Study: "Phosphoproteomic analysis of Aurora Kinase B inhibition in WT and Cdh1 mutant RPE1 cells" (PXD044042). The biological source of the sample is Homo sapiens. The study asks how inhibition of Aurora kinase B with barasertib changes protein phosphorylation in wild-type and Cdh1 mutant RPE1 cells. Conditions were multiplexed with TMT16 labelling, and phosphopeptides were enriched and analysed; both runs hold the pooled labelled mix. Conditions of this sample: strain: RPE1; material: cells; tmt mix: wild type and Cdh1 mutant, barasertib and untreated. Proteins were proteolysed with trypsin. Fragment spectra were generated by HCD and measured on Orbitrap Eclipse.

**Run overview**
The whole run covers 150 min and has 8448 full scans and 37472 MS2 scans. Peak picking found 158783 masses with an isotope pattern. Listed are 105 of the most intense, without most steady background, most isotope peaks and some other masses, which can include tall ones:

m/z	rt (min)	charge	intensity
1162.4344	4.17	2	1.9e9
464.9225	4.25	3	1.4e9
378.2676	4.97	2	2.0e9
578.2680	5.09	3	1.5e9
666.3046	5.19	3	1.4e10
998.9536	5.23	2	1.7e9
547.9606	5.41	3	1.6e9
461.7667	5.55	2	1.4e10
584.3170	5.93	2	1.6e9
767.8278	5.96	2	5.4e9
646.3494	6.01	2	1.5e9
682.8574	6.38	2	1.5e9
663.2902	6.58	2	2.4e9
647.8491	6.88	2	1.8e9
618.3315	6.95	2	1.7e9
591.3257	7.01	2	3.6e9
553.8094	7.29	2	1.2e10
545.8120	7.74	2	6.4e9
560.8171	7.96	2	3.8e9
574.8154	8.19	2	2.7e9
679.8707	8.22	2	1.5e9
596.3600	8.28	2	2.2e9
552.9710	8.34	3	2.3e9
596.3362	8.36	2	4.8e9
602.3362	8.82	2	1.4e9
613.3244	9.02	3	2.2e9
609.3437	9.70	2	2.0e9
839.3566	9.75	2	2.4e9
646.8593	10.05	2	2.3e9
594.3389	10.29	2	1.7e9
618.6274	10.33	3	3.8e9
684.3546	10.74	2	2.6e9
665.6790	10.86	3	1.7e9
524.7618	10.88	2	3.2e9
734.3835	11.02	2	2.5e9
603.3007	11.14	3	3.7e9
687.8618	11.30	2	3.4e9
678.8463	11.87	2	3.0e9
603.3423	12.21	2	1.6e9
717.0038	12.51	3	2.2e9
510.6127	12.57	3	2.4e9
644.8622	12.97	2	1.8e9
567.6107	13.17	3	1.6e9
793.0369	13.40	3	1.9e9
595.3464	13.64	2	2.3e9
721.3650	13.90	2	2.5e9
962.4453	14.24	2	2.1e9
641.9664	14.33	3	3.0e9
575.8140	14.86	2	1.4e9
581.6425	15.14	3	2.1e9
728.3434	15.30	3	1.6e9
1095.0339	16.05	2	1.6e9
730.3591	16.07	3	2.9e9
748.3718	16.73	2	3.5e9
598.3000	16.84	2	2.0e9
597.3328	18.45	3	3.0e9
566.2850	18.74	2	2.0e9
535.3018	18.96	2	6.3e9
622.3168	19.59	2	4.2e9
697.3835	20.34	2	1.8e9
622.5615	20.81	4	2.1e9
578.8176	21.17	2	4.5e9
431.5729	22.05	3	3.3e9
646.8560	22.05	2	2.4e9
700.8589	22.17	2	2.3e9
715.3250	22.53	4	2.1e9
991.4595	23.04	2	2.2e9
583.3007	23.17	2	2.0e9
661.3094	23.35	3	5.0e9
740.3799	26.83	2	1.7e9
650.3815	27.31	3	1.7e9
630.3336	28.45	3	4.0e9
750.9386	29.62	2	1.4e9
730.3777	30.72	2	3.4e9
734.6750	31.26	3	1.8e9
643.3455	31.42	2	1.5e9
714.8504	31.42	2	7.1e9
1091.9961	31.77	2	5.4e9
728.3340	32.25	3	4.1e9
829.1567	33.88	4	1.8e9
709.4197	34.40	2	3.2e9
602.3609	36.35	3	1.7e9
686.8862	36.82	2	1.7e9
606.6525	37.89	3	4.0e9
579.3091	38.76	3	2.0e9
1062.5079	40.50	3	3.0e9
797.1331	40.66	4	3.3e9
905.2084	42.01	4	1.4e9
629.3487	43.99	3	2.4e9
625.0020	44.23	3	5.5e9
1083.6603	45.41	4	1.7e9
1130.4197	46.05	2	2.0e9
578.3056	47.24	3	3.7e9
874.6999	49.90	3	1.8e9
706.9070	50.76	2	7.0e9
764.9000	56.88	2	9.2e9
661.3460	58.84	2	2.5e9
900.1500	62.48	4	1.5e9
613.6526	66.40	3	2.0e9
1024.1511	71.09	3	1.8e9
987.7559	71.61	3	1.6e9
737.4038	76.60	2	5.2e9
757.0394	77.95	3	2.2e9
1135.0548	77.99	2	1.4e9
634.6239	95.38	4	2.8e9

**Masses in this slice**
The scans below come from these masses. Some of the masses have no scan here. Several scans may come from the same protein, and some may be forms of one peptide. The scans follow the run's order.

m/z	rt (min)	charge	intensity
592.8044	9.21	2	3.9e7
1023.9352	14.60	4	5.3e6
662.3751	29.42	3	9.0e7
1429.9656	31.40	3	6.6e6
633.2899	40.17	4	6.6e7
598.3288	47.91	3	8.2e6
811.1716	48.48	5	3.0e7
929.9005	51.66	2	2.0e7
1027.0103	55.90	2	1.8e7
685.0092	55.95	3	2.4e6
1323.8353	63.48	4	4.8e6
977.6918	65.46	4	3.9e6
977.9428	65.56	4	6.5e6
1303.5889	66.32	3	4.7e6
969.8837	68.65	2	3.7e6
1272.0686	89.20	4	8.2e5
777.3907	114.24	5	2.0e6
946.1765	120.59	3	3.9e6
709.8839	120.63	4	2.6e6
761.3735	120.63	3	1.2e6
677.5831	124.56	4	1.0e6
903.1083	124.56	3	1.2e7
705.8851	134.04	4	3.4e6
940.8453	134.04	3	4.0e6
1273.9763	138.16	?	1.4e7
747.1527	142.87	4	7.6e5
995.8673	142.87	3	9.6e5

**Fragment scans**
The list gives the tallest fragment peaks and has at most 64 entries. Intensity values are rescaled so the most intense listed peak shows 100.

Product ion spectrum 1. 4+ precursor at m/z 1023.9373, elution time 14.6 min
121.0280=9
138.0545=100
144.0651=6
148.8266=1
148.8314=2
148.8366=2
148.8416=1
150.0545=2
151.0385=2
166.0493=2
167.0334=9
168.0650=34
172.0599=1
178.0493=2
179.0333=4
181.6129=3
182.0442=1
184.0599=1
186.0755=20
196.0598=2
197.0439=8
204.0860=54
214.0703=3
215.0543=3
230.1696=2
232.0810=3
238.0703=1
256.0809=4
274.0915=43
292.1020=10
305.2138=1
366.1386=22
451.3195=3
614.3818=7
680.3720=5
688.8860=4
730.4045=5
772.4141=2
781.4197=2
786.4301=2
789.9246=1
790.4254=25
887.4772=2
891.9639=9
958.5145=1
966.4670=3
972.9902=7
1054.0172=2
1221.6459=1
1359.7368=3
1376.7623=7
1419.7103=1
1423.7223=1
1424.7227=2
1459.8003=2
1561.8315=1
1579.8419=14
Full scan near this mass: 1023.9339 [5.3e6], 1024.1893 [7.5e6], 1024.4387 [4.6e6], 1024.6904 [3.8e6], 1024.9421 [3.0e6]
Peaks accounted for:
- 451.3195: y1 +K[TMTpro]
- 614.3818: y2 +Y
- 786.4301: y4 +GD
- 887.4772: y5 +T
- 958.5145: y6 +A
- 138.0545: oxonium HexNAc fragment
- 144.0651: oxonium HexNAc fragment
- 168.0650: oxonium HexNAc-2H2O
- 186.0755: oxonium HexNAc-H2O
- 204.0860: oxonium HexNAc
- 274.0915: oxonium NeuAc-H2O
- 292.1020: oxonium NeuAc
- 366.1386: oxonium HexHexNAc
- 688.8860: Y0++
- 790.4254: Y1++
- 891.9639: Y2++
- 972.9902: Y3++
- 1054.0172: Y4++
- 1376.7623: Y0
- 1579.8419: Y1
- 305.2138: whole tag
ID: [TMTpro]-NATGDYK[TMTpro] plus an N-glycan near 2716 Da; its composition is open
ID confidence: 0.90
Protein: CD166 antigen (ALCAM, Q13740)

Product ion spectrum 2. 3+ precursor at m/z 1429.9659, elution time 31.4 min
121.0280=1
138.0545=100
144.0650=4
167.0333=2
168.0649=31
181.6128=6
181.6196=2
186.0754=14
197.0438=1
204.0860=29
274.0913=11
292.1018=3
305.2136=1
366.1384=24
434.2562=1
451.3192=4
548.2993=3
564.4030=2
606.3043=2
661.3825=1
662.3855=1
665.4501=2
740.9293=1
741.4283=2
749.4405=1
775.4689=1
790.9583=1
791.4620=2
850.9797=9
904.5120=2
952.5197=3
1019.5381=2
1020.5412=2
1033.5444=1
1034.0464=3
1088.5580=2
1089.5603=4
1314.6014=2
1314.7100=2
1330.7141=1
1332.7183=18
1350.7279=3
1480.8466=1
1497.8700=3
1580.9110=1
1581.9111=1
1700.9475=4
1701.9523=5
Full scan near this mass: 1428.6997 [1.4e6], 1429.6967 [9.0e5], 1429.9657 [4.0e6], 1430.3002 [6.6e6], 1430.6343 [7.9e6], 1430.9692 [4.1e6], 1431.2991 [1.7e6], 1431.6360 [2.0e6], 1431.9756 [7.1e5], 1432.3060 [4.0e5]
Peaks accounted for:
- 451.3192: y1 +K[TMTpro]
- 564.4030: y2 +L
- 665.4501: y3 +T
- 434.2562: b1 +[TMTpro]-E
- 606.3043: b3 +GD
- 138.0545: oxonium HexNAc fragment
- 144.0650: oxonium HexNAc fragment
- 168.0649: oxonium HexNAc-2H2O
- 186.0754: oxonium HexNAc-H2O
- 204.0860: oxonium HexNAc
- 274.0913: oxonium NeuAc-H2O
- 292.1018: oxonium NeuAc
- 366.1384: oxonium HexHexNAc
- 749.4405: Y0++
- 850.9797: Y1++
- 952.5197: Y2++
- 1033.5444: Y3++
- 1497.8700: Y0
- 1700.9475: Y1
- 305.2136: whole tag
- 1701.9523: Y1 isotope
ID: [TMTpro]-EGDNITLK[TMTpro] with an N-glycan of about 2790 Da, composition not settled
ID confidence: 0.90
Protein: CD166 antigen (ALCAM, Q13740)

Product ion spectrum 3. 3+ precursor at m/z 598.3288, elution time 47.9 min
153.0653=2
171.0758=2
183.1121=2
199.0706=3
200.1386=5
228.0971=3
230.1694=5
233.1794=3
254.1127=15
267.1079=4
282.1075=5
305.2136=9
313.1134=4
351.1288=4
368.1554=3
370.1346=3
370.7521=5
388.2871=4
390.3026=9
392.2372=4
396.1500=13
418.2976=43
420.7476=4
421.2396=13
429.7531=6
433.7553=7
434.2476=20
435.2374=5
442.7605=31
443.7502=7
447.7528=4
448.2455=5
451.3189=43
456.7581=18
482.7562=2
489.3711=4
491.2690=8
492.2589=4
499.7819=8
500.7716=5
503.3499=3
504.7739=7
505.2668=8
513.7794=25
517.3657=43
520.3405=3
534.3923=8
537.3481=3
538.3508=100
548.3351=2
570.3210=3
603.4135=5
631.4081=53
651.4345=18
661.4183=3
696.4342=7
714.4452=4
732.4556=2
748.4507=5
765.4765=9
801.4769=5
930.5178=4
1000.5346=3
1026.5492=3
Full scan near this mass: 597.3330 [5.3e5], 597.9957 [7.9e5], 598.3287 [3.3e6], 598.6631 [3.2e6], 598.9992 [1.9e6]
Peaks accounted for:
- 451.3189: y1 +K[TMTpro]
- 538.3508: y2 +S
- 651.4345: y3 +L
- 765.4765: y4 +N
- 418.2976: b1 +[TMTpro]-L
- 517.3657: b2 +V
- 631.4081: b3 +N
- 732.4556: b4 +T
- 520.3405: y2-H2O
- 748.4507: y4-NH3
- 714.4452: b4-H2O
- 801.4769: b5-H3PO4
- 930.5178: b6-H3PO4
- 390.3026: a1
- 489.3711: a2
- 603.4135: a3
- 305.2136: whole tag
ID: [TMTpro]-LVNTS[Phospho]ENLSK[TMTpro]
ID confidence: 0.95
Protein: Vesicle transport through interaction with t-SNAREs homolog 1B (VTI1B, Q9UEU0)

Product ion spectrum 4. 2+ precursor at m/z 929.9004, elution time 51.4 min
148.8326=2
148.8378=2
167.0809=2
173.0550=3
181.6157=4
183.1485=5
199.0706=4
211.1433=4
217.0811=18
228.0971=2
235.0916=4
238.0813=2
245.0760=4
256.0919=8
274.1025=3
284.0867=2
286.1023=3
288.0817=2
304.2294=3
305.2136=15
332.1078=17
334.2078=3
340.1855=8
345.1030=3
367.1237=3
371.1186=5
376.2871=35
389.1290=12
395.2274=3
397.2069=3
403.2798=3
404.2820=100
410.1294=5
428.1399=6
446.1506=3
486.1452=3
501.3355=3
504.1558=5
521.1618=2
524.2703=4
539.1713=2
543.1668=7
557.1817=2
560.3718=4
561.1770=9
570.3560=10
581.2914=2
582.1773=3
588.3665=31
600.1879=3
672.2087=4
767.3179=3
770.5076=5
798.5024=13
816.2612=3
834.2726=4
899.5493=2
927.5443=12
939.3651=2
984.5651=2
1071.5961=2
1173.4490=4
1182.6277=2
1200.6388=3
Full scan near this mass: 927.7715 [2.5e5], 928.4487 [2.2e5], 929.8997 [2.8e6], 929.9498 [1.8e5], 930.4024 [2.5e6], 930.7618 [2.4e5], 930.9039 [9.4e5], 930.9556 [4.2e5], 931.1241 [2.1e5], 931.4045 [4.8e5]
Peaks accounted for:
- 404.2820: b1 +[TMTpro]-V
- 501.3355: b2 +P
- 588.3665: b3 +S
- 798.5024: b5 +PL
- 927.5443: b6 +E
- 984.5651: b7 +G
- 1071.5961: b8 +S
- 1200.6388: b9 +E
- 217.0811: y2-H3PO4
- 332.1078: y3-H3PO4
- 389.1290: y4-H3PO4
- 504.1558: y5-H3PO4
- 561.1770: y6-H3PO4
- 834.2726: y9-H3PO4
- 1173.4490: y12-H3PO4
- 570.3560: b3-H2O
- 1182.6277: b9-H2O
- 376.2871: a1
- 560.3718: a3
- 770.5076: a5
- 899.5493: a6
- 173.0550: int GD
- 183.1485: int PL-CO
- 211.1433: int PL
- 256.0919: int EGS-H2O
- 274.1025: int EGS
- 288.0817: int DGD
- 340.1855: int PLE
- 345.1030: int GDGD
- 395.2274: int PSPL
- 397.2069: int PLEG
- 524.2703: int PSPLE
- 581.2914: int PSPLEG
- 305.2136: whole tag
ID: [TMTpro]-VPSPLEGSEGDGDT[Phospho]D
ID confidence: 0.99
Protein: Pseudouridylate synthase 1 homolog (PUS1, Q9Y606)

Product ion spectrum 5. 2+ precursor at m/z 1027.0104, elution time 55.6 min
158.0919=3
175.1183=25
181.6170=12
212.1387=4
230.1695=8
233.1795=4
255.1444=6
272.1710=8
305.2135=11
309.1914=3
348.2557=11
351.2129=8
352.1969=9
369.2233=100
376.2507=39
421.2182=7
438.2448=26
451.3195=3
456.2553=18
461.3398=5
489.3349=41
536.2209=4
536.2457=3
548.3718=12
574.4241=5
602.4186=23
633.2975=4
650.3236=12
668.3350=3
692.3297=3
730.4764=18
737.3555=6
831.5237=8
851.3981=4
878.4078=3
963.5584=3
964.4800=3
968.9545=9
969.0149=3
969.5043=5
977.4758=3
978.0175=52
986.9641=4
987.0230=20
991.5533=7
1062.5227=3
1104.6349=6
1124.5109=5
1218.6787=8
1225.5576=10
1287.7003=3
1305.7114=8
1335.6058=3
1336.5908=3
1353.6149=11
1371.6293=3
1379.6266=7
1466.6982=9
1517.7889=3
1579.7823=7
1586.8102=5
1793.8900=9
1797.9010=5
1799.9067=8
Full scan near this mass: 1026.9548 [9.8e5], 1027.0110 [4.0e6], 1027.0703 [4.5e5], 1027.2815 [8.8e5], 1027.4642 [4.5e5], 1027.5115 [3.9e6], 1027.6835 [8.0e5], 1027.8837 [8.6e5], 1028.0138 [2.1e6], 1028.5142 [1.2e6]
Peaks accounted for:
- 175.1183: y1 +R
- 272.1710: y2 +P
- 369.2233: y3 +P
- 536.2209: y4 +S[Phospho]
- 376.2507: b1 +[TMTpro]-A
- 489.3349: b2 +L
- 602.4186: b3 +I
- 730.4764: b4 +Q
- 831.5237: b5 +T
- 991.5533: b6 +C[Carbamidomethyl]
- 1104.6349: b7 +L
- 1218.6787: b8 +N
- 1305.7114: b9 +S
- 1517.7889: b11 +PD
- 158.0919: y1-NH3
- 255.1444: y2-NH3
- 351.2129: y3-H2O
- 352.1969: y3-NH3
- 438.2448: y4-H3PO4
- 650.3236: y6-H3PO4
- 737.3555: y7-H3PO4
- 851.3981: y8-H3PO4
- 964.4800: y9-H3PO4
- 1124.5109: y10-H3PO4
- 1225.5576: y11-H3PO4
- 1353.6149: y12-H3PO4
- 1466.6982: y13-H3PO4
- 1579.7823: y14-H3PO4
- 1287.7003: b9-H2O
- 1586.8102: b12-H3PO4
- 348.2557: a1
- 461.3398: a2
- 574.4241: a3
- 963.5584: a6
- 978.0175: prec-H3PO4++
- 305.2135: whole tag
ID: [TMTpro]-ALIQTC[Carbamidomethyl]LNSPDS[Phospho]PPR
ID confidence: 0.98
Protein: Serum response factor (SRF, P11831)

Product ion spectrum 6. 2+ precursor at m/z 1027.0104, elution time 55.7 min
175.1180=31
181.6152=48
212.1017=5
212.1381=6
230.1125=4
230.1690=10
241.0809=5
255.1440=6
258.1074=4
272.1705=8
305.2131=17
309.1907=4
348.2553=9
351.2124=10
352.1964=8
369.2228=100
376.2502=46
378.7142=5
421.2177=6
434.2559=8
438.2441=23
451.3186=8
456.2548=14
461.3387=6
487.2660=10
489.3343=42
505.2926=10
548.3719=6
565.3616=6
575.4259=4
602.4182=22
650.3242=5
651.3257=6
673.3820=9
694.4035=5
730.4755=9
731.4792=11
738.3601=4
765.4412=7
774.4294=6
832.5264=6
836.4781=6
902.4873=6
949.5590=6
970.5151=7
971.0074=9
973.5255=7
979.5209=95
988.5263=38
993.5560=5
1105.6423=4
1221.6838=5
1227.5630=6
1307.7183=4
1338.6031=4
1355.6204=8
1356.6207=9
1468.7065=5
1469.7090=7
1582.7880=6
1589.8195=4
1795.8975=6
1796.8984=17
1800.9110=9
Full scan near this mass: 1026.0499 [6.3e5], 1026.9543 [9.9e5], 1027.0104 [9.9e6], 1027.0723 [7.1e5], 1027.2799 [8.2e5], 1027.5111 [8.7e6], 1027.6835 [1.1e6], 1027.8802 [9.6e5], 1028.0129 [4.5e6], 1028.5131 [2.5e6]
Peaks accounted for:
- 175.1180: y1 +R
- 272.1705: y2 +P
- 369.2228: y3 +P
- 456.2548: y4 +S
- 376.2502: b1 +[TMTpro]-A
- 489.3343: b2 +L
- 602.4182: b3 +I
- 730.4755: b4 +Q
- 255.1440: y2-NH3
- 351.2124: y3-H2O
- 352.1964: y3-NH3
- 438.2441: y4-H2O
- 650.3242: y6-H2O
- 348.2553: a1
- 461.3387: a2
- 305.2131: whole tag
ID: [TMTpro]-ALIQTC[Carbamidomethyl]LNS[Phospho]PDSPPR
ID confidence: 0.45
Lower-ranked matches: [TMTpro]-ALIQT[Phospho]C[Carbamidomethyl]LNSPDSPPR (confidence 0.30); [TMTpro]-ALIQTC[Carbamidomethyl]LNSPDS[Phospho]PPR (confidence 0.20)
Protein: Serum response factor (SRF, P11831)

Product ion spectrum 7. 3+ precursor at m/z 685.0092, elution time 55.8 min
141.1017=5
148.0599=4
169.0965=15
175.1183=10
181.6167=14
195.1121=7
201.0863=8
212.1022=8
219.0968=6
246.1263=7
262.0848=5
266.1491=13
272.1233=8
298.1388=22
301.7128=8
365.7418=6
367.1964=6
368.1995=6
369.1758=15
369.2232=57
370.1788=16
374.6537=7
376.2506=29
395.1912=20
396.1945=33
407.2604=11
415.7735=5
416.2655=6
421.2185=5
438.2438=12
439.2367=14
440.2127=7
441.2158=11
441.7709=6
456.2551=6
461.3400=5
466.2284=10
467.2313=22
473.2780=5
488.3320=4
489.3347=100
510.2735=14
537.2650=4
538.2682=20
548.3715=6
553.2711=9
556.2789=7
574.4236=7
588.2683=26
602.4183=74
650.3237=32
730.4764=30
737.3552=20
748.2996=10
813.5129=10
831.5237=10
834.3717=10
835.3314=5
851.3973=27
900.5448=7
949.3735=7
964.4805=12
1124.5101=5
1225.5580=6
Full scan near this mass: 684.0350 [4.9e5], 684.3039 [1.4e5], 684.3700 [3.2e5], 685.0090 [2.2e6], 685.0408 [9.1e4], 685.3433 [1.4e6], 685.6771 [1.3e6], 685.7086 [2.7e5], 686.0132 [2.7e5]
The same neutral mass as scan 5, at another charge and at about the same time. Shared peaks include scan 5's b1, b2, b3, b4, b5, y1 and y3.
Peaks accounted for:
- 175.1183: y1 +R
- 369.2232: y3 +PP
- 748.2996: y6 +PDS[Phospho]
- 374.6537: y6++
- 835.3314: y7 +S
- 949.3735: y8 +N
- 376.2506: b1 +[TMTpro]-A
- 489.3347: b2 +L
- 602.4183: b3 +I
- 730.4764: b4 +Q
- 831.5237: b5 +T
- 438.2438: y4-H3PO4
- 553.2711: y5-H3PO4
- 650.3237: y6-H3PO4
- 737.3552: y7-H3PO4
- 851.3973: y8-H3PO4
- 964.4805: y9-H3PO4
- 1124.5101: y10-H3PO4
- 1225.5580: y11-H3PO4
- 813.5129: b5-H2O
- 461.3400: a2
- 574.4236: a3
- 195.1121: int PP
- 262.0848: int TC[Carbamidomethyl]
ID: [TMTpro]-ALIQTC[Carbamidomethyl]LNSPDS[Phospho]PPR
ID confidence: 0.99
Protein: Serum response factor (SRF, P11831)

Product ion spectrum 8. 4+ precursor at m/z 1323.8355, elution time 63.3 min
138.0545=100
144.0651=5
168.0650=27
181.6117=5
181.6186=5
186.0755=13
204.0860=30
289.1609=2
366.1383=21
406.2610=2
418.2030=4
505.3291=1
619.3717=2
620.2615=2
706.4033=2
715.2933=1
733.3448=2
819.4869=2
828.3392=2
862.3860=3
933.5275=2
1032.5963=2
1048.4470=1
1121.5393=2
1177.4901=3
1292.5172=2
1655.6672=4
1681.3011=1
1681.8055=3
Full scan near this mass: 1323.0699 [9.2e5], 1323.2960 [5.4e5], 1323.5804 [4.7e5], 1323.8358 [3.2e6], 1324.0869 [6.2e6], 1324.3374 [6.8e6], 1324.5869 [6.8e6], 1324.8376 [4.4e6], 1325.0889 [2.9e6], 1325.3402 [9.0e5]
Peaks accounted for: nothing assigned
ID: no reliable match

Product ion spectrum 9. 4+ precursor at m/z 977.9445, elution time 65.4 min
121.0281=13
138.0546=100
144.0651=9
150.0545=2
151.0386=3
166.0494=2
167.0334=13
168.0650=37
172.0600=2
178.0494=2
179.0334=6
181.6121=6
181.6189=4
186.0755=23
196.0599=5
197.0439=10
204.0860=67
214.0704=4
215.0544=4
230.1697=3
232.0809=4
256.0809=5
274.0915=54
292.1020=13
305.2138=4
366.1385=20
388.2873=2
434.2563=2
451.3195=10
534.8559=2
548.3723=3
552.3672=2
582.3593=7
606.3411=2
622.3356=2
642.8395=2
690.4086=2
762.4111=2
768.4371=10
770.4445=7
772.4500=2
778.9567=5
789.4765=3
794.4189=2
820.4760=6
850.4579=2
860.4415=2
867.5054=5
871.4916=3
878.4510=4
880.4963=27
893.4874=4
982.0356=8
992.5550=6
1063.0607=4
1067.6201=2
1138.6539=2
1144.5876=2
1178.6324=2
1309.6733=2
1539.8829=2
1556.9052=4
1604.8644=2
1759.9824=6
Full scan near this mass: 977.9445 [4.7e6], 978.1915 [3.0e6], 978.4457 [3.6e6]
Peaks accounted for:
- 451.3195: y1 +K[TMTpro]
- 582.3593: y2 +M
- 768.4371: y3 +W
- 867.5054: y4 +V
- 434.2563: y4++
- 1067.6201: y6 +TV
- 1138.6539: y7 +A
- 690.4086: b4
- 789.4765: b5 +V
- 772.4500: b5-NH3
- 138.0546: oxonium HexNAc fragment
- 144.0651: oxonium HexNAc fragment
- 168.0650: oxonium HexNAc-2H2O
- 186.0755: oxonium HexNAc-H2O
- 204.0860: oxonium HexNAc
- 274.0915: oxonium NeuAc-H2O
- 292.1020: oxonium NeuAc
- 366.1385: oxonium HexHexNAc
- 778.9567: Y0++
- 880.4963: Y1++
- 982.0356: Y2++
- 1063.0607: Y3++
- 1556.9052: Y0
- 1759.9824: Y1
- 305.2138: whole tag
ID: [TMTpro]-NATVVWMK[TMTpro], glycosylated (about 2352 Da of glycan, composition uncertain)
ID confidence: 0.90
Protein: CD166 antigen (ALCAM, Q13740)

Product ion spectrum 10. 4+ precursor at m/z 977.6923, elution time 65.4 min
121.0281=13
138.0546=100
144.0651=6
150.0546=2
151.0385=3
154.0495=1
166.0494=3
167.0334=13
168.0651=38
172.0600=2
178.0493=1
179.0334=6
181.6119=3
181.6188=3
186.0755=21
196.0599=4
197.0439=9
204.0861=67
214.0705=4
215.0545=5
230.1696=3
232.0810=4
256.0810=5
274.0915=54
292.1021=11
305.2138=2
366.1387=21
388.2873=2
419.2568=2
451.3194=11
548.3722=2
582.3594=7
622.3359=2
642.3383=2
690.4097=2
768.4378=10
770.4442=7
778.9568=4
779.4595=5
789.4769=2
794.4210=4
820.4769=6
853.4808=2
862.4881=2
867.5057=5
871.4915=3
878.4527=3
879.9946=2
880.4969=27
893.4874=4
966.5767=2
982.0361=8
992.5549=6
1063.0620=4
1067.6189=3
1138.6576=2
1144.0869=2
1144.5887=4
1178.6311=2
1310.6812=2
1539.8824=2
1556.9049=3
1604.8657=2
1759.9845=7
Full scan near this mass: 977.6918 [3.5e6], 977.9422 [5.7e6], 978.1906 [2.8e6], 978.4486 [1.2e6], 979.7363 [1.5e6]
Peaks accounted for:
- 451.3194: y1 +K[TMTpro]
- 582.3594: y2 +M
- 768.4378: y3 +W
- 867.5057: y4 +V
- 966.5767: y5 +V
- 1067.6189: y6 +T
- 1138.6576: y7 +A
- 419.2568: b1 +[TMTpro]-N
- 690.4097: b4 +ATV
- 789.4769: b5 +V
- 138.0546: oxonium HexNAc fragment
- 144.0651: oxonium HexNAc fragment
- 168.0651: oxonium HexNAc-2H2O
- 186.0755: oxonium HexNAc-H2O
- 204.0861: oxonium HexNAc
- 274.0915: oxonium NeuAc-H2O
- 292.1021: oxonium NeuAc
- 366.1387: oxonium HexHexNAc
- 778.9568: Y0++
- 880.4969: Y1++
- 982.0361: Y2++
- 1063.0620: Y3++
- 1144.0869: Y4++
- 1556.9049: Y0
- 1759.9845: Y1
- 305.2138: whole tag
- 779.4595: Y0++ isotope
- 1144.5887: Y4++ isotope
ID: [TMTpro]-NATVVWMK[TMTpro], glycosylated (about 2351 Da of glycan, composition uncertain)
ID confidence: 0.90
Protein: CD166 antigen (ALCAM, Q13740)

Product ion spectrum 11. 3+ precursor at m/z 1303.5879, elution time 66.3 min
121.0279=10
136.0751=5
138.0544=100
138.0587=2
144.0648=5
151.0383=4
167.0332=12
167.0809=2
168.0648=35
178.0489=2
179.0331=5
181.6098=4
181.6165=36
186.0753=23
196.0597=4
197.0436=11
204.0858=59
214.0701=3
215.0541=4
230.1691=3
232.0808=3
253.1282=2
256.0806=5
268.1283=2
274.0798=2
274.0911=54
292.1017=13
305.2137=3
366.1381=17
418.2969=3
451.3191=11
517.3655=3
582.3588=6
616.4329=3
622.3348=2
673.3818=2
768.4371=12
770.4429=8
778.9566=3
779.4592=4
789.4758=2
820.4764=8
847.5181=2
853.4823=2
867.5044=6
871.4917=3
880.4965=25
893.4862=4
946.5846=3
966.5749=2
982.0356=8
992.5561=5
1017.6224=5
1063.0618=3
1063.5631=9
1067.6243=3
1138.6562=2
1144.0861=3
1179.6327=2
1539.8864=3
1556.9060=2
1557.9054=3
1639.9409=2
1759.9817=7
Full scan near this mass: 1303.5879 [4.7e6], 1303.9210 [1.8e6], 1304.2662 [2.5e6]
Peaks accounted for:
- 451.3191: y1 +K[TMTpro]
- 582.3588: y2 +M
- 768.4371: y3 +W
- 867.5044: y4 +V
- 966.5749: y5 +V
- 1067.6243: y6 +T
- 1138.6562: y7 +A
- 789.4758: b5
- 673.3818: b4-NH3
- 138.0544: oxonium HexNAc fragment
- 144.0648: oxonium HexNAc fragment
- 168.0648: oxonium HexNAc-2H2O
- 186.0753: oxonium HexNAc-H2O
- 204.0858: oxonium HexNAc
- 274.0911: oxonium NeuAc-H2O
- 292.1017: oxonium NeuAc
- 366.1381: oxonium HexHexNAc
- 778.9566: Y0++
- 880.4965: Y1++
- 982.0356: Y2++
- 1063.0618: Y3++
- 1144.0861: Y4++
- 1556.9060: Y0
- 1759.9817: Y1
- 305.2137: whole tag
- 779.4592: Y0++ isotope
- 1557.9054: Y0 isotope
ID: [TMTpro]-NATVVWMK[TMTpro] with an N-glycan of about 2352 Da, composition not settled
ID confidence: 0.90
Protein: CD166 antigen (ALCAM, Q13740)

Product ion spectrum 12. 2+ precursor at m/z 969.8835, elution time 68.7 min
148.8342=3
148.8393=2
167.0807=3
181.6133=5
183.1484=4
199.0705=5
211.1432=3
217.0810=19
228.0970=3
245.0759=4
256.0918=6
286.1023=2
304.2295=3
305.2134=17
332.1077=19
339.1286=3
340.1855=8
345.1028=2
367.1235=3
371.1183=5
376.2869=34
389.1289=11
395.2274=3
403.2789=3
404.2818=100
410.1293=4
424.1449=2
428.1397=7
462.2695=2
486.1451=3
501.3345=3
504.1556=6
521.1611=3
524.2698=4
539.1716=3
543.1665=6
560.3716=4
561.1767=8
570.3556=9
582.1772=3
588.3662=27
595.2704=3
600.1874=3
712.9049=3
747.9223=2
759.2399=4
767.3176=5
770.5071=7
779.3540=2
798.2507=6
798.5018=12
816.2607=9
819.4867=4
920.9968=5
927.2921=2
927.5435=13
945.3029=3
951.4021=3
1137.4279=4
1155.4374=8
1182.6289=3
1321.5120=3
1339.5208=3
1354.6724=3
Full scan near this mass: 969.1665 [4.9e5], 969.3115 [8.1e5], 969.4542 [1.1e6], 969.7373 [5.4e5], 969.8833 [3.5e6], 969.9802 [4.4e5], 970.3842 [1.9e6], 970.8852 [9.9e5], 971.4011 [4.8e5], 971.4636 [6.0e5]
Against scan 4, this peptide measures about 79.97 Da heavier. Shared peaks include scan 4's b1, b2, b3, b5 and b6.
Peaks accounted for:
- 404.2818: b1 +[TMTpro]-V
- 501.3345: b2 +P
- 588.3662: b3 +S
- 798.5018: b5 +PL
- 927.5435: b6 +E
- 217.0810: y2-H3PO4
- 332.1077: y3-H3PO4
- 389.1289: y4-H3PO4
- 504.1556: y5-H3PO4
- 561.1767: y6-H3PO4
- 570.3556: b3-H2O
- 1182.6289: b9-H3PO4
- 1354.6724: b11-H3PO4
- 376.2869: a1
- 560.3716: a3
- 770.5071: a5
- 183.1484: int PL-CO
- 211.1432: int PL
- 340.1855: int PLE
- 345.1028: int GDGD
- 395.2274: int PSPL
- 524.2698: int PSPLE
- 305.2134: whole tag
ID: [TMTpro]-VPSPLEGS[Phospho]EGDGDT[Phospho]D
ID confidence: 0.99
Protein: Pseudouridylate synthase 1 homolog (PUS1, Q9Y606)

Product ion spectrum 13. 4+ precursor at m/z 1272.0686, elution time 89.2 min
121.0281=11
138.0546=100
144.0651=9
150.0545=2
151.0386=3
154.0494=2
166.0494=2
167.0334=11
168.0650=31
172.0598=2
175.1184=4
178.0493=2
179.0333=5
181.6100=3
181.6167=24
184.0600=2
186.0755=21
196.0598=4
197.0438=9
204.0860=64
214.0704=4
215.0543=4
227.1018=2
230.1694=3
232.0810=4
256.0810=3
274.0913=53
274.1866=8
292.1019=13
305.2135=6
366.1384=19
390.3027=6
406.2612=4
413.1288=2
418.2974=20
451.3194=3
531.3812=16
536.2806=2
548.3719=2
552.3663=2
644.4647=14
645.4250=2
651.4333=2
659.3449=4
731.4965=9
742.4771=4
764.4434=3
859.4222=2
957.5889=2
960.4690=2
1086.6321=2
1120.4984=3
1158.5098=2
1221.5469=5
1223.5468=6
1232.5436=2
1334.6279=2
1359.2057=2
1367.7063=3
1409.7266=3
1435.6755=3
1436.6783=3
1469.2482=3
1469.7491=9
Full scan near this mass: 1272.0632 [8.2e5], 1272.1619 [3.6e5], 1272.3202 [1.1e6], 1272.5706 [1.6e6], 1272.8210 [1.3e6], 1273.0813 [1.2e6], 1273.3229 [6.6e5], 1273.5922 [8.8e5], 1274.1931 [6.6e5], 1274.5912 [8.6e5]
Peaks accounted for:
- 175.1184: y1 +R
- 659.3449: y5
- 859.4222: y7 +AE
- 960.4690: y8 +T
- 1120.4984: y9 +C[Carbamidomethyl]
- 1221.5469: y10 +T
- 1334.6279: y11 +L
- 1435.6755: y12 +T
- 418.2974: b1 +[TMTpro]-I
- 531.3812: b2 +I
- 644.4647: b3 +I
- 731.4965: b4 +S
- 957.5889: b6 +PE
- 1086.6321: b7 +E
- 390.3027: a1
- 138.0546: oxonium HexNAc fragment
- 144.0651: oxonium HexNAc fragment
- 168.0650: oxonium HexNAc-2H2O
- 186.0755: oxonium HexNAc-H2O
- 204.0860: oxonium HexNAc
- 366.1384: oxonium HexHexNAc
- 1367.7063: Y0++
- 1469.2482: Y1++
- 227.1018: int PE
- 305.2135: whole tag
- 1436.6783: y12 isotope
- 1469.7491: Y1++ isotope
ID: [TMTpro]-IIISPEENVTLTC[Carbamidomethyl]TAENQLER plus an N-glycan near 2351 Da; its composition is open
ID confidence: 0.90
Protein: CD166 antigen (ALCAM, Q13740)

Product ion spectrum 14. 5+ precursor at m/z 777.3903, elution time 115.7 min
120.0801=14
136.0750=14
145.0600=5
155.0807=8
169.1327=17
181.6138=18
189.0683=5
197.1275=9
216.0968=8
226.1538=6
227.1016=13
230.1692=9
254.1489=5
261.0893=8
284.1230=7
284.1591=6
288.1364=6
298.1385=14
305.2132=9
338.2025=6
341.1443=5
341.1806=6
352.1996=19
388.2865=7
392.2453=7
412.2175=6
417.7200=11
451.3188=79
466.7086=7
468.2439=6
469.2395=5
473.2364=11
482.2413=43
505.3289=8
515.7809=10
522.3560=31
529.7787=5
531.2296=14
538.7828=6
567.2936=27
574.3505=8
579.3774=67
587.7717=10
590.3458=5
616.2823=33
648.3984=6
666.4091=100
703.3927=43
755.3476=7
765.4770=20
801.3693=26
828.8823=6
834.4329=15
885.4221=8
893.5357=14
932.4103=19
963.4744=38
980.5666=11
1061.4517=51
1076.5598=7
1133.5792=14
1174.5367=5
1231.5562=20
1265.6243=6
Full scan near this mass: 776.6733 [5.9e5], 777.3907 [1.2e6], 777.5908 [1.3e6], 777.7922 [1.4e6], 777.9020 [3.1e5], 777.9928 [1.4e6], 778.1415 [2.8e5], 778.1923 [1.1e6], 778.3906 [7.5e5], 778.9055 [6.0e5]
Peaks accounted for:
- 451.3188: y1 +K[TMTpro]
- 522.3560: y2 +A
- 579.3774: y3 +G
- 666.4091: y4 +S
- 765.4770: y5 +V
- 893.5357: y7 +GA
- 980.5666: y8 +S
- 1133.5792: y23++
- 392.2453: b1 +[TMTpro]-S
- 505.3289: b2 +L
- 801.3693: b4 +S[Phospho]E
- 932.4103: b5 +M
- 1061.4517: b6 +E
- 1174.5367: b7 +I
- 1231.5562: b8 +G
- 648.3984: y4-H2O
- 574.3505: b3-H3PO4
- 703.3927: b4-H3PO4
- 834.4329: b5-H3PO4
- 963.4744: b6-H3PO4
- 1076.5598: b7-H3PO4
- 145.0600: int SG
- 155.0807: int GP
- 169.1327: int PV-CO
- 189.0683: int GM
- 197.1275: int PV
- 216.0968: int TGG
- 227.1016: int PE
- 254.1489: int GPV
- 261.0893: int EM
- 284.1230: int GPE
- 284.1591: int PVS
- 288.1364: int GMV
- 298.1385: int PEA
- 341.1443: int GGPE
- 341.1806: int GPVS
- 412.2175: int PVSGA
- 136.0750: immonium Y
- 305.2132: whole tag
ID: [TMTpro]-SLS[Phospho]EMEIGMVVGGPEASAAATGGYGPVSGAVSGAK[TMTpro]
ID confidence: 0.90
Protein: Serum response factor (SRF, P11831)

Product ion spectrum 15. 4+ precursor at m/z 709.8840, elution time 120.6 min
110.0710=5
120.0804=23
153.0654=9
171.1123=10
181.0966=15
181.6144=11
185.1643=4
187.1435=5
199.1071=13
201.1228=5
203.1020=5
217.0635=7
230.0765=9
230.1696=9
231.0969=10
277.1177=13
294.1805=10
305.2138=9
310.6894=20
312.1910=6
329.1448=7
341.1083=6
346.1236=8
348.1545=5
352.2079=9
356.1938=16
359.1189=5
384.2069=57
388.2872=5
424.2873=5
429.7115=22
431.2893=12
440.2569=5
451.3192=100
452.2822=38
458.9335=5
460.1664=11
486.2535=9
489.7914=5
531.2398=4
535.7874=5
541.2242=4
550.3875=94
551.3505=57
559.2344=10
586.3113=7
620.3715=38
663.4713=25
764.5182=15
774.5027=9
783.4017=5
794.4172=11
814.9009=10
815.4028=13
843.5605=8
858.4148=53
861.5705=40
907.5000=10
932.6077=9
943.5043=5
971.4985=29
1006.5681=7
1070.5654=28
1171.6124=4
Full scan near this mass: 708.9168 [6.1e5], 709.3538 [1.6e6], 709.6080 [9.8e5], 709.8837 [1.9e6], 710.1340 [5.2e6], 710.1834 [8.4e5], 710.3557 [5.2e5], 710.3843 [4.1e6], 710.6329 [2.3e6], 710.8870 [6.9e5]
Peaks accounted for:
- 451.3192: y1 +K[TMTpro]
- 550.3875: y2 +V
- 663.4713: y3 +I
- 764.5182: y4 +T
- 861.5705: y5 +P
- 431.2893: y5++
- 932.6077: y6 +A
- 452.2822: b1 +[TMTpro]-F
- 551.3505: b2 +V
- 858.4148: b4 +C[Carbamidomethyl]M[Oxidation]
- 971.4985: b5 +L
- 1070.5654: b6 +V
- 1171.6124: b7 +T
- 843.5605: y5-H2O
- 794.4172: b4-CH4SO
- 907.5000: b5-CH4SO
- 1006.5681: b6-CH4SO
- 424.2873: a1
- 943.5043: a5
- 171.1123: int PT-CO
- 181.0966: int PT-H2O
- 199.1071: int PT
- 201.1228: int VT
- 203.1020: int TE-CO
- 230.0765: int DN
- 231.0969: int TE
- 277.1177: int FE
- 294.1805: int PTI-H2O
- 312.1910: int PTI
- 329.1448: int DNV
- 341.1083: int EDN-H2O
- 346.1236: int TED
- 348.1545: int FEA
- 359.1189: int EDN
- 460.1664: int TEDN
- 120.0804: immonium F
- 305.2138: whole tag
ID: [TMTpro]-FVC[Carbamidomethyl]M[Oxidation]LVTEDNVFEAPTIVK[TMTpro]
ID confidence: 0.99
Protein: CD166 antigen (ALCAM, Q13740)

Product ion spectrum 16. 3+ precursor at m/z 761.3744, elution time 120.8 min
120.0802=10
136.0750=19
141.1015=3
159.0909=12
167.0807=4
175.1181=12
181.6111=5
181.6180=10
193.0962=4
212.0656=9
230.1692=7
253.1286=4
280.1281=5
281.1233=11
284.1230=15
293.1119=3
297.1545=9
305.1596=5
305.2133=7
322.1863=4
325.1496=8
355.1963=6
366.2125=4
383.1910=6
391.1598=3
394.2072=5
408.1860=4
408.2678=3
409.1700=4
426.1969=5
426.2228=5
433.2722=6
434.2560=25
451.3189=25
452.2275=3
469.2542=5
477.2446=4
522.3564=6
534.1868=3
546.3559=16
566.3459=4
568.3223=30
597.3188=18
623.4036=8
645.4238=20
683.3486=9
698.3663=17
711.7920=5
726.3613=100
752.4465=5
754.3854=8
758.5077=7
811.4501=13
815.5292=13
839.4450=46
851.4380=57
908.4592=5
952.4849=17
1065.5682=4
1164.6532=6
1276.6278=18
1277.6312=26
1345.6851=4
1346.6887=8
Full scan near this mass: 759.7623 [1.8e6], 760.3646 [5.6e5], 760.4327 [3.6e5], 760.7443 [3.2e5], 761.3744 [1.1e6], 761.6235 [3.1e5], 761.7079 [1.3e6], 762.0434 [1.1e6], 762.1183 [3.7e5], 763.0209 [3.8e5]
Peaks accounted for:
- 175.1181: y1 +R
- 322.1863: y2 +F
- 469.2542: y3 +F
- 568.3223: y4 +V
- 683.3486: y5 +D
- 754.3854: y6 +A
- 851.4380: y7 +P
- 426.2228: y7++
- 952.4849: y8 +T
- 1065.5682: y9 +L
- 434.2560: b1 +[TMTpro]-E
- 597.3188: b2 +Y
- 726.3613: b3 +E
- 839.4450: b4 +I
- 305.1596: y2-NH3
- 452.2275: y3-NH3
- 1345.6851: y12-H3PO4
- 698.3663: a3
- 811.4501: a4
- 284.1230: int PAD
- 293.1119: int YE
- 383.1910: int PADV
- 120.0802: immonium F
- 136.0750: immonium Y
- 305.2133: whole tag
ID: [TMTpro]-EYEIPS[Phospho]NLTPADVFFR
ID confidence: 0.99
Protein: Nuclear pore complex protein Nup133 (NUP133, Q8WUM0)

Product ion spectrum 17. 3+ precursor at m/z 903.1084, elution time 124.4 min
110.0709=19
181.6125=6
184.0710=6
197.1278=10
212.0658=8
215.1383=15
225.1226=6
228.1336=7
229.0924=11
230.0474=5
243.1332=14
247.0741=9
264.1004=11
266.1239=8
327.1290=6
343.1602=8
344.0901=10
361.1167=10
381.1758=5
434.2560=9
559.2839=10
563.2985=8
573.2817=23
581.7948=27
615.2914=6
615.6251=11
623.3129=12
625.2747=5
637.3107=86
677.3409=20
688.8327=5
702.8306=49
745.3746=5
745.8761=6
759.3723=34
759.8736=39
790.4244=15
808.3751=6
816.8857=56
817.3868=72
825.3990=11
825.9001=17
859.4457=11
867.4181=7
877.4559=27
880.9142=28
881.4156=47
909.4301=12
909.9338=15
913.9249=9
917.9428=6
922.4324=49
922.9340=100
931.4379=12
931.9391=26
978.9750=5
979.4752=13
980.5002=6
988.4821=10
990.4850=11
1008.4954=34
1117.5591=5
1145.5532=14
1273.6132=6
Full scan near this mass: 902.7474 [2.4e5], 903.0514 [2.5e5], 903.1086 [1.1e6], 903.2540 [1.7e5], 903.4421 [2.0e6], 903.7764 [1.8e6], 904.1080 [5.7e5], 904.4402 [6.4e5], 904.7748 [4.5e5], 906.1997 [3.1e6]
Peaks accounted for:
- 264.1004: y2 +NM
- 434.2560: b1 +[TMTpro]-E
- 563.2985: b2 +E
- 677.3409: b3 +N
- 790.4244: b4 +L
- 877.4559: b5 +S
- 1008.4954: b6 +M
- 1145.5532: b7 +H
- 573.2817: b7++
- 1273.6132: b8 +Q
- 637.3107: b8++
- 702.8306: b9++ +M
- 759.3723: b10++ +L
- 816.8857: b11++ +D
- 880.9142: b12++ +Q
- 931.4379: b13++ +T
- 247.0741: y2-NH3
- 361.1167: y3-NH3
- 859.4457: b5-H2O
- 990.4850: b6-H2O
- 808.3751: b11-NH3++
- 922.4324: b13-H2O++
- 922.9340: b13-NH3++
- 978.9750: b14-H2O++
- 979.4752: b14-NH3++
- 980.5002: a6
- 1117.5591: a7
- 197.1278: int TL-H2O
- 215.1383: int TL
- 225.1226: int LE-H2O
- 228.1336: int NL
- 229.0924: int NN
- 243.1332: int LE
- 266.1239: int HQ
- 110.0709: immonium H
- 759.8736: b10++ isotope
- 817.3868: b11++ isotope
- 881.4156: b12++ isotope
- 931.9391: b13++ isotope
ID: [TMTpro]-EENLSMHQMLDQTLLELNNM
ID confidence: 0.99
Protein: Isoform 3 of Tropomyosin alpha-1 chain (TPM1, P09493-3) (or a close relative)

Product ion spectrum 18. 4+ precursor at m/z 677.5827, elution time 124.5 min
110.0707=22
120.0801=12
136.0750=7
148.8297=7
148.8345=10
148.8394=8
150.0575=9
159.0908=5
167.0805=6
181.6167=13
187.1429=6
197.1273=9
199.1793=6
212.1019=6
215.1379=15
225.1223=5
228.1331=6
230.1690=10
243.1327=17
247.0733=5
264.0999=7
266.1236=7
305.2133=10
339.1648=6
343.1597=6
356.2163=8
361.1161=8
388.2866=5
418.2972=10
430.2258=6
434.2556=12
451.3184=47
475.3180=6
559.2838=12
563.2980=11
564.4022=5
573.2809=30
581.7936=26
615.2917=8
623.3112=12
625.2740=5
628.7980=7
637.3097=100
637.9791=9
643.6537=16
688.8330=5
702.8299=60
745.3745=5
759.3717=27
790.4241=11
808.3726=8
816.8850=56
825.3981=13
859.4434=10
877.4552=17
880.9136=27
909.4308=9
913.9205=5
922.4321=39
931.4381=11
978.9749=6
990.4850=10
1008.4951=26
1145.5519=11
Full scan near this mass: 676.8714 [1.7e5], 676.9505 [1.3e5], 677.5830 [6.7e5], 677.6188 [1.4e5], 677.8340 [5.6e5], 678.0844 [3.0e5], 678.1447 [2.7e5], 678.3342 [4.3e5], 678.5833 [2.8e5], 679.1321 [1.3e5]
Same neutral mass as scan 17, at another charge and at about the same time. Recurring here: scan 17's b7++, b8++, b9++, b10++, b11++, b12++, b13++ and y2.
Peaks accounted for:
- 150.0575: y1 +M
- 264.0999: y2 +N
- 434.2556: b1 +[TMTpro]-E
- 563.2980: b2 +E
- 790.4241: b4 +NL
- 877.4552: b5 +S
- 1008.4951: b6 +M
- 1145.5519: b7 +H
- 573.2809: b7++
- 637.3097: b8++ +Q
- 702.8299: b9++ +M
- 759.3717: b10++ +L
- 816.8850: b11++ +D
- 880.9136: b12++ +Q
- 931.4381: b13++ +T
- 247.0733: y2-NH3
- 361.1161: y3-NH3
- 859.4434: b5-H2O
- 990.4850: b6-H2O
- 628.7980: b8-NH3++
- 808.3726: b11-NH3++
- 922.4321: b13-H2O++
- 978.9749: b14-H2O++
- 187.1429: int TL-CO
- 197.1273: int TL-H2O
- 215.1379: int TL
- 225.1223: int LE-H2O
- 228.1331: int NL
- 243.1327: int LE
- 266.1236: int HQ
- 356.2163: int LLE
- 110.0707: immonium H
- 305.2133: whole tag
ID: [TMTpro]-EENLSMHQMLDQTLLELNNM
ID confidence: 0.99
Protein: Isoform 3 of Tropomyosin alpha-1 chain (TPM1, P09493-3) (or a close relative)

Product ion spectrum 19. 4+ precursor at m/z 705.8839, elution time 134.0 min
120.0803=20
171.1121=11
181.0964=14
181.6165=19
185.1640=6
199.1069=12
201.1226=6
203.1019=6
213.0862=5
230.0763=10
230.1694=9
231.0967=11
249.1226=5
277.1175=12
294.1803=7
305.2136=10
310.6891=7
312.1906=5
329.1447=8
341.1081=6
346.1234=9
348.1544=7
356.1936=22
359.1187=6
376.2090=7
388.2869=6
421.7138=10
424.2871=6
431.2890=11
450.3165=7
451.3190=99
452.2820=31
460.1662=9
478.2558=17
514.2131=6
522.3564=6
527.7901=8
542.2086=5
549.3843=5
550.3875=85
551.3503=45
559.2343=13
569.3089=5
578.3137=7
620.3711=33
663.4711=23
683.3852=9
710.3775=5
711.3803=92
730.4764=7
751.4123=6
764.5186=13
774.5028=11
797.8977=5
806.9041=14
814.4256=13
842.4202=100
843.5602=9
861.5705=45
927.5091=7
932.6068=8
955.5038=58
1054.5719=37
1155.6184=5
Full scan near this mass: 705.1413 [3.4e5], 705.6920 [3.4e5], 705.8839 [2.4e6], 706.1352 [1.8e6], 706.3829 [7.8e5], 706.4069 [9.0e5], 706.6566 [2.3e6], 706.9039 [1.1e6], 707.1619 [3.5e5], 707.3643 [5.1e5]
Relative to scan 15, this peptide measures about 16.00 Da lighter. Shared peaks include that scan's b2, y1, y2, y3, y4, y5, y5++ and y6. Moved by the same mass: that scan's b4 to 842.4202, b5 to 955.5038, b6 to 1054.5719, b7 to 1155.6184.
Peaks accounted for:
- 451.3190: y1 +K[TMTpro]
- 550.3875: y2 +V
- 663.4711: y3 +I
- 764.5186: y4 +T
- 861.5705: y5 +P
- 431.2890: y5++
- 932.6068: y6 +A
- 452.2820: b1 +[TMTpro]-F
- 551.3503: b2 +V
- 711.3803: b3 +C[Carbamidomethyl]
- 842.4202: b4 +M
- 955.5038: b5 +L
- 1054.5719: b6 +V
- 1155.6184: b7 +T
- 843.5602: y5-H2O
- 424.2871: a1
- 683.3852: a3
- 814.4256: a4
- 927.5091: a5
- 171.1121: int PT-CO
- 181.0964: int PT-H2O
- 199.1069: int PT
- 201.1226: int VT
- 203.1019: int TE-CO
- 213.0862: int TE-H2O
- 230.0763: int DN
- 231.0967: int TE
- 249.1226: int FE-CO
- 277.1175: int FE
- 294.1803: int PTI-H2O
- 312.1906: int PTI
- 329.1447: int DNV
- 341.1081: int EDN-H2O
- 346.1234: int TED
- 348.1544: int FEA
- 359.1187: int EDN
- 460.1662: int TEDN
- 120.0803: immonium F
- 305.2136: whole tag
ID: [TMTpro]-FVC[Carbamidomethyl]MLVTEDNVFEAPTIVK[TMTpro]
ID confidence: 0.99
Protein: CD166 antigen (ALCAM, Q13740)

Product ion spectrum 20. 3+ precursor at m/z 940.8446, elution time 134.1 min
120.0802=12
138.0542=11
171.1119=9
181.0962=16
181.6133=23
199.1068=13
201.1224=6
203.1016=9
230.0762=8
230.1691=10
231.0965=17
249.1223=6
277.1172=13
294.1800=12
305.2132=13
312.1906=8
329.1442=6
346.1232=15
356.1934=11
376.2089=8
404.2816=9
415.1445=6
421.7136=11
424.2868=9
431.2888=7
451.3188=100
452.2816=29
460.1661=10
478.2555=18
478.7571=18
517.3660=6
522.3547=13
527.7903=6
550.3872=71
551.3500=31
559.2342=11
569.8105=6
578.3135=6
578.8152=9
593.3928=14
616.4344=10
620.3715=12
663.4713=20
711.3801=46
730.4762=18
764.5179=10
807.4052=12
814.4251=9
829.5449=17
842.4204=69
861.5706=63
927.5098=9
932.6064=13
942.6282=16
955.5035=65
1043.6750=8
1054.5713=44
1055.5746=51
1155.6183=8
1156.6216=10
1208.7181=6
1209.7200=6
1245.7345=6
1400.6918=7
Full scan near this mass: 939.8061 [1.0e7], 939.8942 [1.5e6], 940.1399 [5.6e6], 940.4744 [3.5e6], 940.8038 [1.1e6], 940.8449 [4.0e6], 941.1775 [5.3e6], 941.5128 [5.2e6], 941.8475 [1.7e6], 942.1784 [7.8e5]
The same neutral mass as scan 19, in a different charge state and at about the same time. The peaks in common include scan 19's b7, y1, y2, y3, y4, y5, y5++ and y6.
Peaks accounted for:
- 451.3188: y1 +K[TMTpro]
- 550.3872: y2 +V
- 663.4713: y3 +I
- 764.5179: y4 +T
- 861.5706: y5 +P
- 431.2888: y5++
- 932.6064: y6 +A
- 1208.7181: y8 +FE
- 1055.5746: y16++
- 452.2816: b1 +[TMTpro]-F
- 551.3500: b2 +V
- 711.3801: b3 +C[Carbamidomethyl]
- 842.4204: b4 +M
- 955.5035: b5 +L
- 1054.5713: b6 +V
- 1155.6183: b7 +T
- 424.2868: a1
- 814.4251: a4
- 927.5098: a5
- 171.1119: int PT-CO
- 181.0962: int PT-H2O
- 199.1068: int PT
- 201.1224: int VT
- 203.1016: int TE-CO
- 230.0762: int DN
- 231.0965: int TE
- 249.1223: int FE-CO
- 277.1172: int FE
- 294.1800: int PTI-H2O
- 312.1906: int PTI
- 329.1442: int DNV
- 346.1232: int TED
- 460.1661: int TEDN
- 120.0802: immonium F
- 305.2132: whole tag
- 1156.6216: b7 isotope
- 1209.7200: y8 isotope
ID: [TMTpro]-FVC[Carbamidomethyl]MLVTEDNVFEAPTIVK[TMTpro]
ID confidence: 0.99
Protein: CD166 antigen (ALCAM, Q13740)
Likely co-fragmented peptide: [TMTpro]-VLVNVLTSDQTEDVLEAVAAK[TMTpro], charge 3, m/z 941.54; its peaks: b2 517.3660, y2 522.3547, y3 593.3928, b3 616.4344, b4 730.4762, b5 829.5449, b6 942.6282, b7 1043.6750, b9 1245.7345

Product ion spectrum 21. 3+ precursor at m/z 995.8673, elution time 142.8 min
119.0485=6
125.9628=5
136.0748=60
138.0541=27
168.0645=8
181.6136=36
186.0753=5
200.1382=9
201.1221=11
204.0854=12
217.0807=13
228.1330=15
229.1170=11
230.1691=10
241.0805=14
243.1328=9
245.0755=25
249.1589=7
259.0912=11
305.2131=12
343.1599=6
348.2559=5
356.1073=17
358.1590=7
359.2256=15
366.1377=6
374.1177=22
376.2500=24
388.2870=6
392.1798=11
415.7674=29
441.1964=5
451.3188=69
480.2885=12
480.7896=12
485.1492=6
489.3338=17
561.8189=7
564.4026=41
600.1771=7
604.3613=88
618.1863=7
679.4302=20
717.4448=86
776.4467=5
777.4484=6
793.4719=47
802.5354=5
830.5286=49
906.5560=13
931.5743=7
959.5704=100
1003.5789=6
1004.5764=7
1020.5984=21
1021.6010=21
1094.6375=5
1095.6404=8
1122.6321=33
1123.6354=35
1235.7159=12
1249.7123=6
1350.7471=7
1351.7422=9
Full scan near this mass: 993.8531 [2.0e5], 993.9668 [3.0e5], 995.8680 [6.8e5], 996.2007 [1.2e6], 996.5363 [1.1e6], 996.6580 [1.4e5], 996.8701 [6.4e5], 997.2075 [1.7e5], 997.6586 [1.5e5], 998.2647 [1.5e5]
Peaks accounted for:
- 451.3188: y1 +K[TMTpro]
- 564.4026: y2 +L
- 679.4302: y3 +D
- 793.4719: y4 +N
- 906.5560: y5 +I
- 1020.5984: y6 +N
- 376.2500: b1 +[TMTpro]-A
- 489.3338: b2 +L
- 604.3613: b3 +D
- 717.4448: b4 +L
- 830.5286: b5 +L
- 959.5704: b6 +E
- 1122.6321: b7 +Y
- 1235.7159: b8 +I
- 1350.7471: b9 +D
- 776.4467: y4-NH3
- 1003.5789: y6-NH3
- 348.2559: a1
- 802.5354: a5
- 931.5743: a6
- 1094.6375: a7
- 200.1382: int IN-CO
- 201.1221: int LD-CO
- 217.0807: int DE-CO
- 228.1330: int IN
- 229.1170: int LD
- 241.0805: int EE-H2O
- 243.1328: int LE
- 245.0755: int DE
- 259.0912: int EE
- 343.1599: int DIN
- 356.1073: int DEE-H2O
- 358.1590: int IDE
- 374.1177: int DEE
- 392.1798: int YID
- 136.0748: immonium Y
- 305.2131: whole tag
- 1004.5764: y6-NH3 isotope
- 1021.6010: y6 isotope
- 1123.6354: b7 isotope
- 1351.7422: b9 isotope
ID: [TMTpro]-ALDLLEYIDEEEDININDLK[TMTpro]
ID confidence: 0.99
Protein: Nuclear pore complex protein Nup133 (NUP133, Q8WUM0)

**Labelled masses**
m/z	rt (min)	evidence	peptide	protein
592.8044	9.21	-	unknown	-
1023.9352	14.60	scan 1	[TMTpro]-NATGDYK[TMTpro] carrying about 2716 Da of N-glycan of unsettled composition	ALCAM
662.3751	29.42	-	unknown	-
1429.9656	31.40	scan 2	[TMTpro]-EGDNITLK[TMTpro] with an N-glycan of about 2790 Da, composition not settled	ALCAM
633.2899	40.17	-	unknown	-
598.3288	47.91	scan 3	[TMTpro]-LVNTS[Phospho]ENLSK[TMTpro]	VTI1B
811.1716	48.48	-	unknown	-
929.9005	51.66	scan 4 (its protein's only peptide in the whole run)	[TMTpro]-VPSPLEGSEGDGDT[Phospho]D	PUS1 (rests on one peptide)
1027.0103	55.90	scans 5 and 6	[TMTpro]-ALIQTC[Carbamidomethyl]LNSPDS[Phospho]PPR	SRF
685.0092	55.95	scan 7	[TMTpro]-ALIQTC[Carbamidomethyl]LNSPDS[Phospho]PPR	SRF
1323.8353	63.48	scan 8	unknown	-
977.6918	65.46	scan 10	[TMTpro]-NATVVWMK[TMTpro] carrying about 2351 Da of N-glycan of unsettled composition	ALCAM
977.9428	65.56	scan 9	[TMTpro]-NATVVWMK[TMTpro] with an N-glycan of about 2352 Da, composition not settled	ALCAM
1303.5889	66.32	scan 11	[TMTpro]-NATVVWMK[TMTpro] plus an N-glycan near 2352 Da; its composition is open	ALCAM
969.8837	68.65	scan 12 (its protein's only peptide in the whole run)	[TMTpro]-VPSPLEGS[Phospho]EGDGDT[Phospho]D	PUS1 (rests on one peptide)
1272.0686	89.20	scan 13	[TMTpro]-IIISPEENVTLTC[Carbamidomethyl]TAENQLER carrying about 2351 Da of N-glycan of unsettled composition	ALCAM
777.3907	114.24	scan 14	[TMTpro]-SLS[Phospho]EMEIGMVVGGPEASAAATGGYGPVSGAVSGAK[TMTpro]	SRF
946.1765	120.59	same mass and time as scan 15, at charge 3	[TMTpro]-FVC[Carbamidomethyl]M[Oxidation]LVTEDNVFEAPTIVK[TMTpro]	ALCAM
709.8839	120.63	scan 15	[TMTpro]-FVC[Carbamidomethyl]M[Oxidation]LVTEDNVFEAPTIVK[TMTpro]	ALCAM
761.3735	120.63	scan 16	[TMTpro]-EYEIPS[Phospho]NLTPADVFFR	NUP133
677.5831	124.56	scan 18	[TMTpro]-EENLSMHQMLDQTLLELNNM	TPM1 (or a close relative)
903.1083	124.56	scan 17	[TMTpro]-EENLSMHQMLDQTLLELNNM	TPM1 (or a close relative)
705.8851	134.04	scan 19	[TMTpro]-FVC[Carbamidomethyl]MLVTEDNVFEAPTIVK[TMTpro]	ALCAM
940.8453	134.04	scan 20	[TMTpro]-FVC[Carbamidomethyl]MLVTEDNVFEAPTIVK[TMTpro]	ALCAM
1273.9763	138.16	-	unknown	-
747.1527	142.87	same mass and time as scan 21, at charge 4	[TMTpro]-ALDLLEYIDEEEDININDLK[TMTpro]	NUP133
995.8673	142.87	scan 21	[TMTpro]-ALDLLEYIDEEEDININDLK[TMTpro]	NUP133

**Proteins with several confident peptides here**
- Scans 1, 2, 9, 10, 11, 13, 15, 19 and 20: 5 peptides of CD166 antigen (ALCAM, Q13740). These scans cover residues 111-129, 262-269, 306-312, 361-368 and 473-493 of its 583 residues.
- Scans 5, 6, 7 and 14: 2 peptides of Serum response factor (SRF, P11831). These scans cover residues 101-135 and 213-227 of its 508 residues.
- Scans 16 and 21: 2 peptides of Nuclear pore complex protein Nup133 (NUP133, Q8WUM0). These scans cover residues 676-691 and 1051-1070 of its 1156 residues.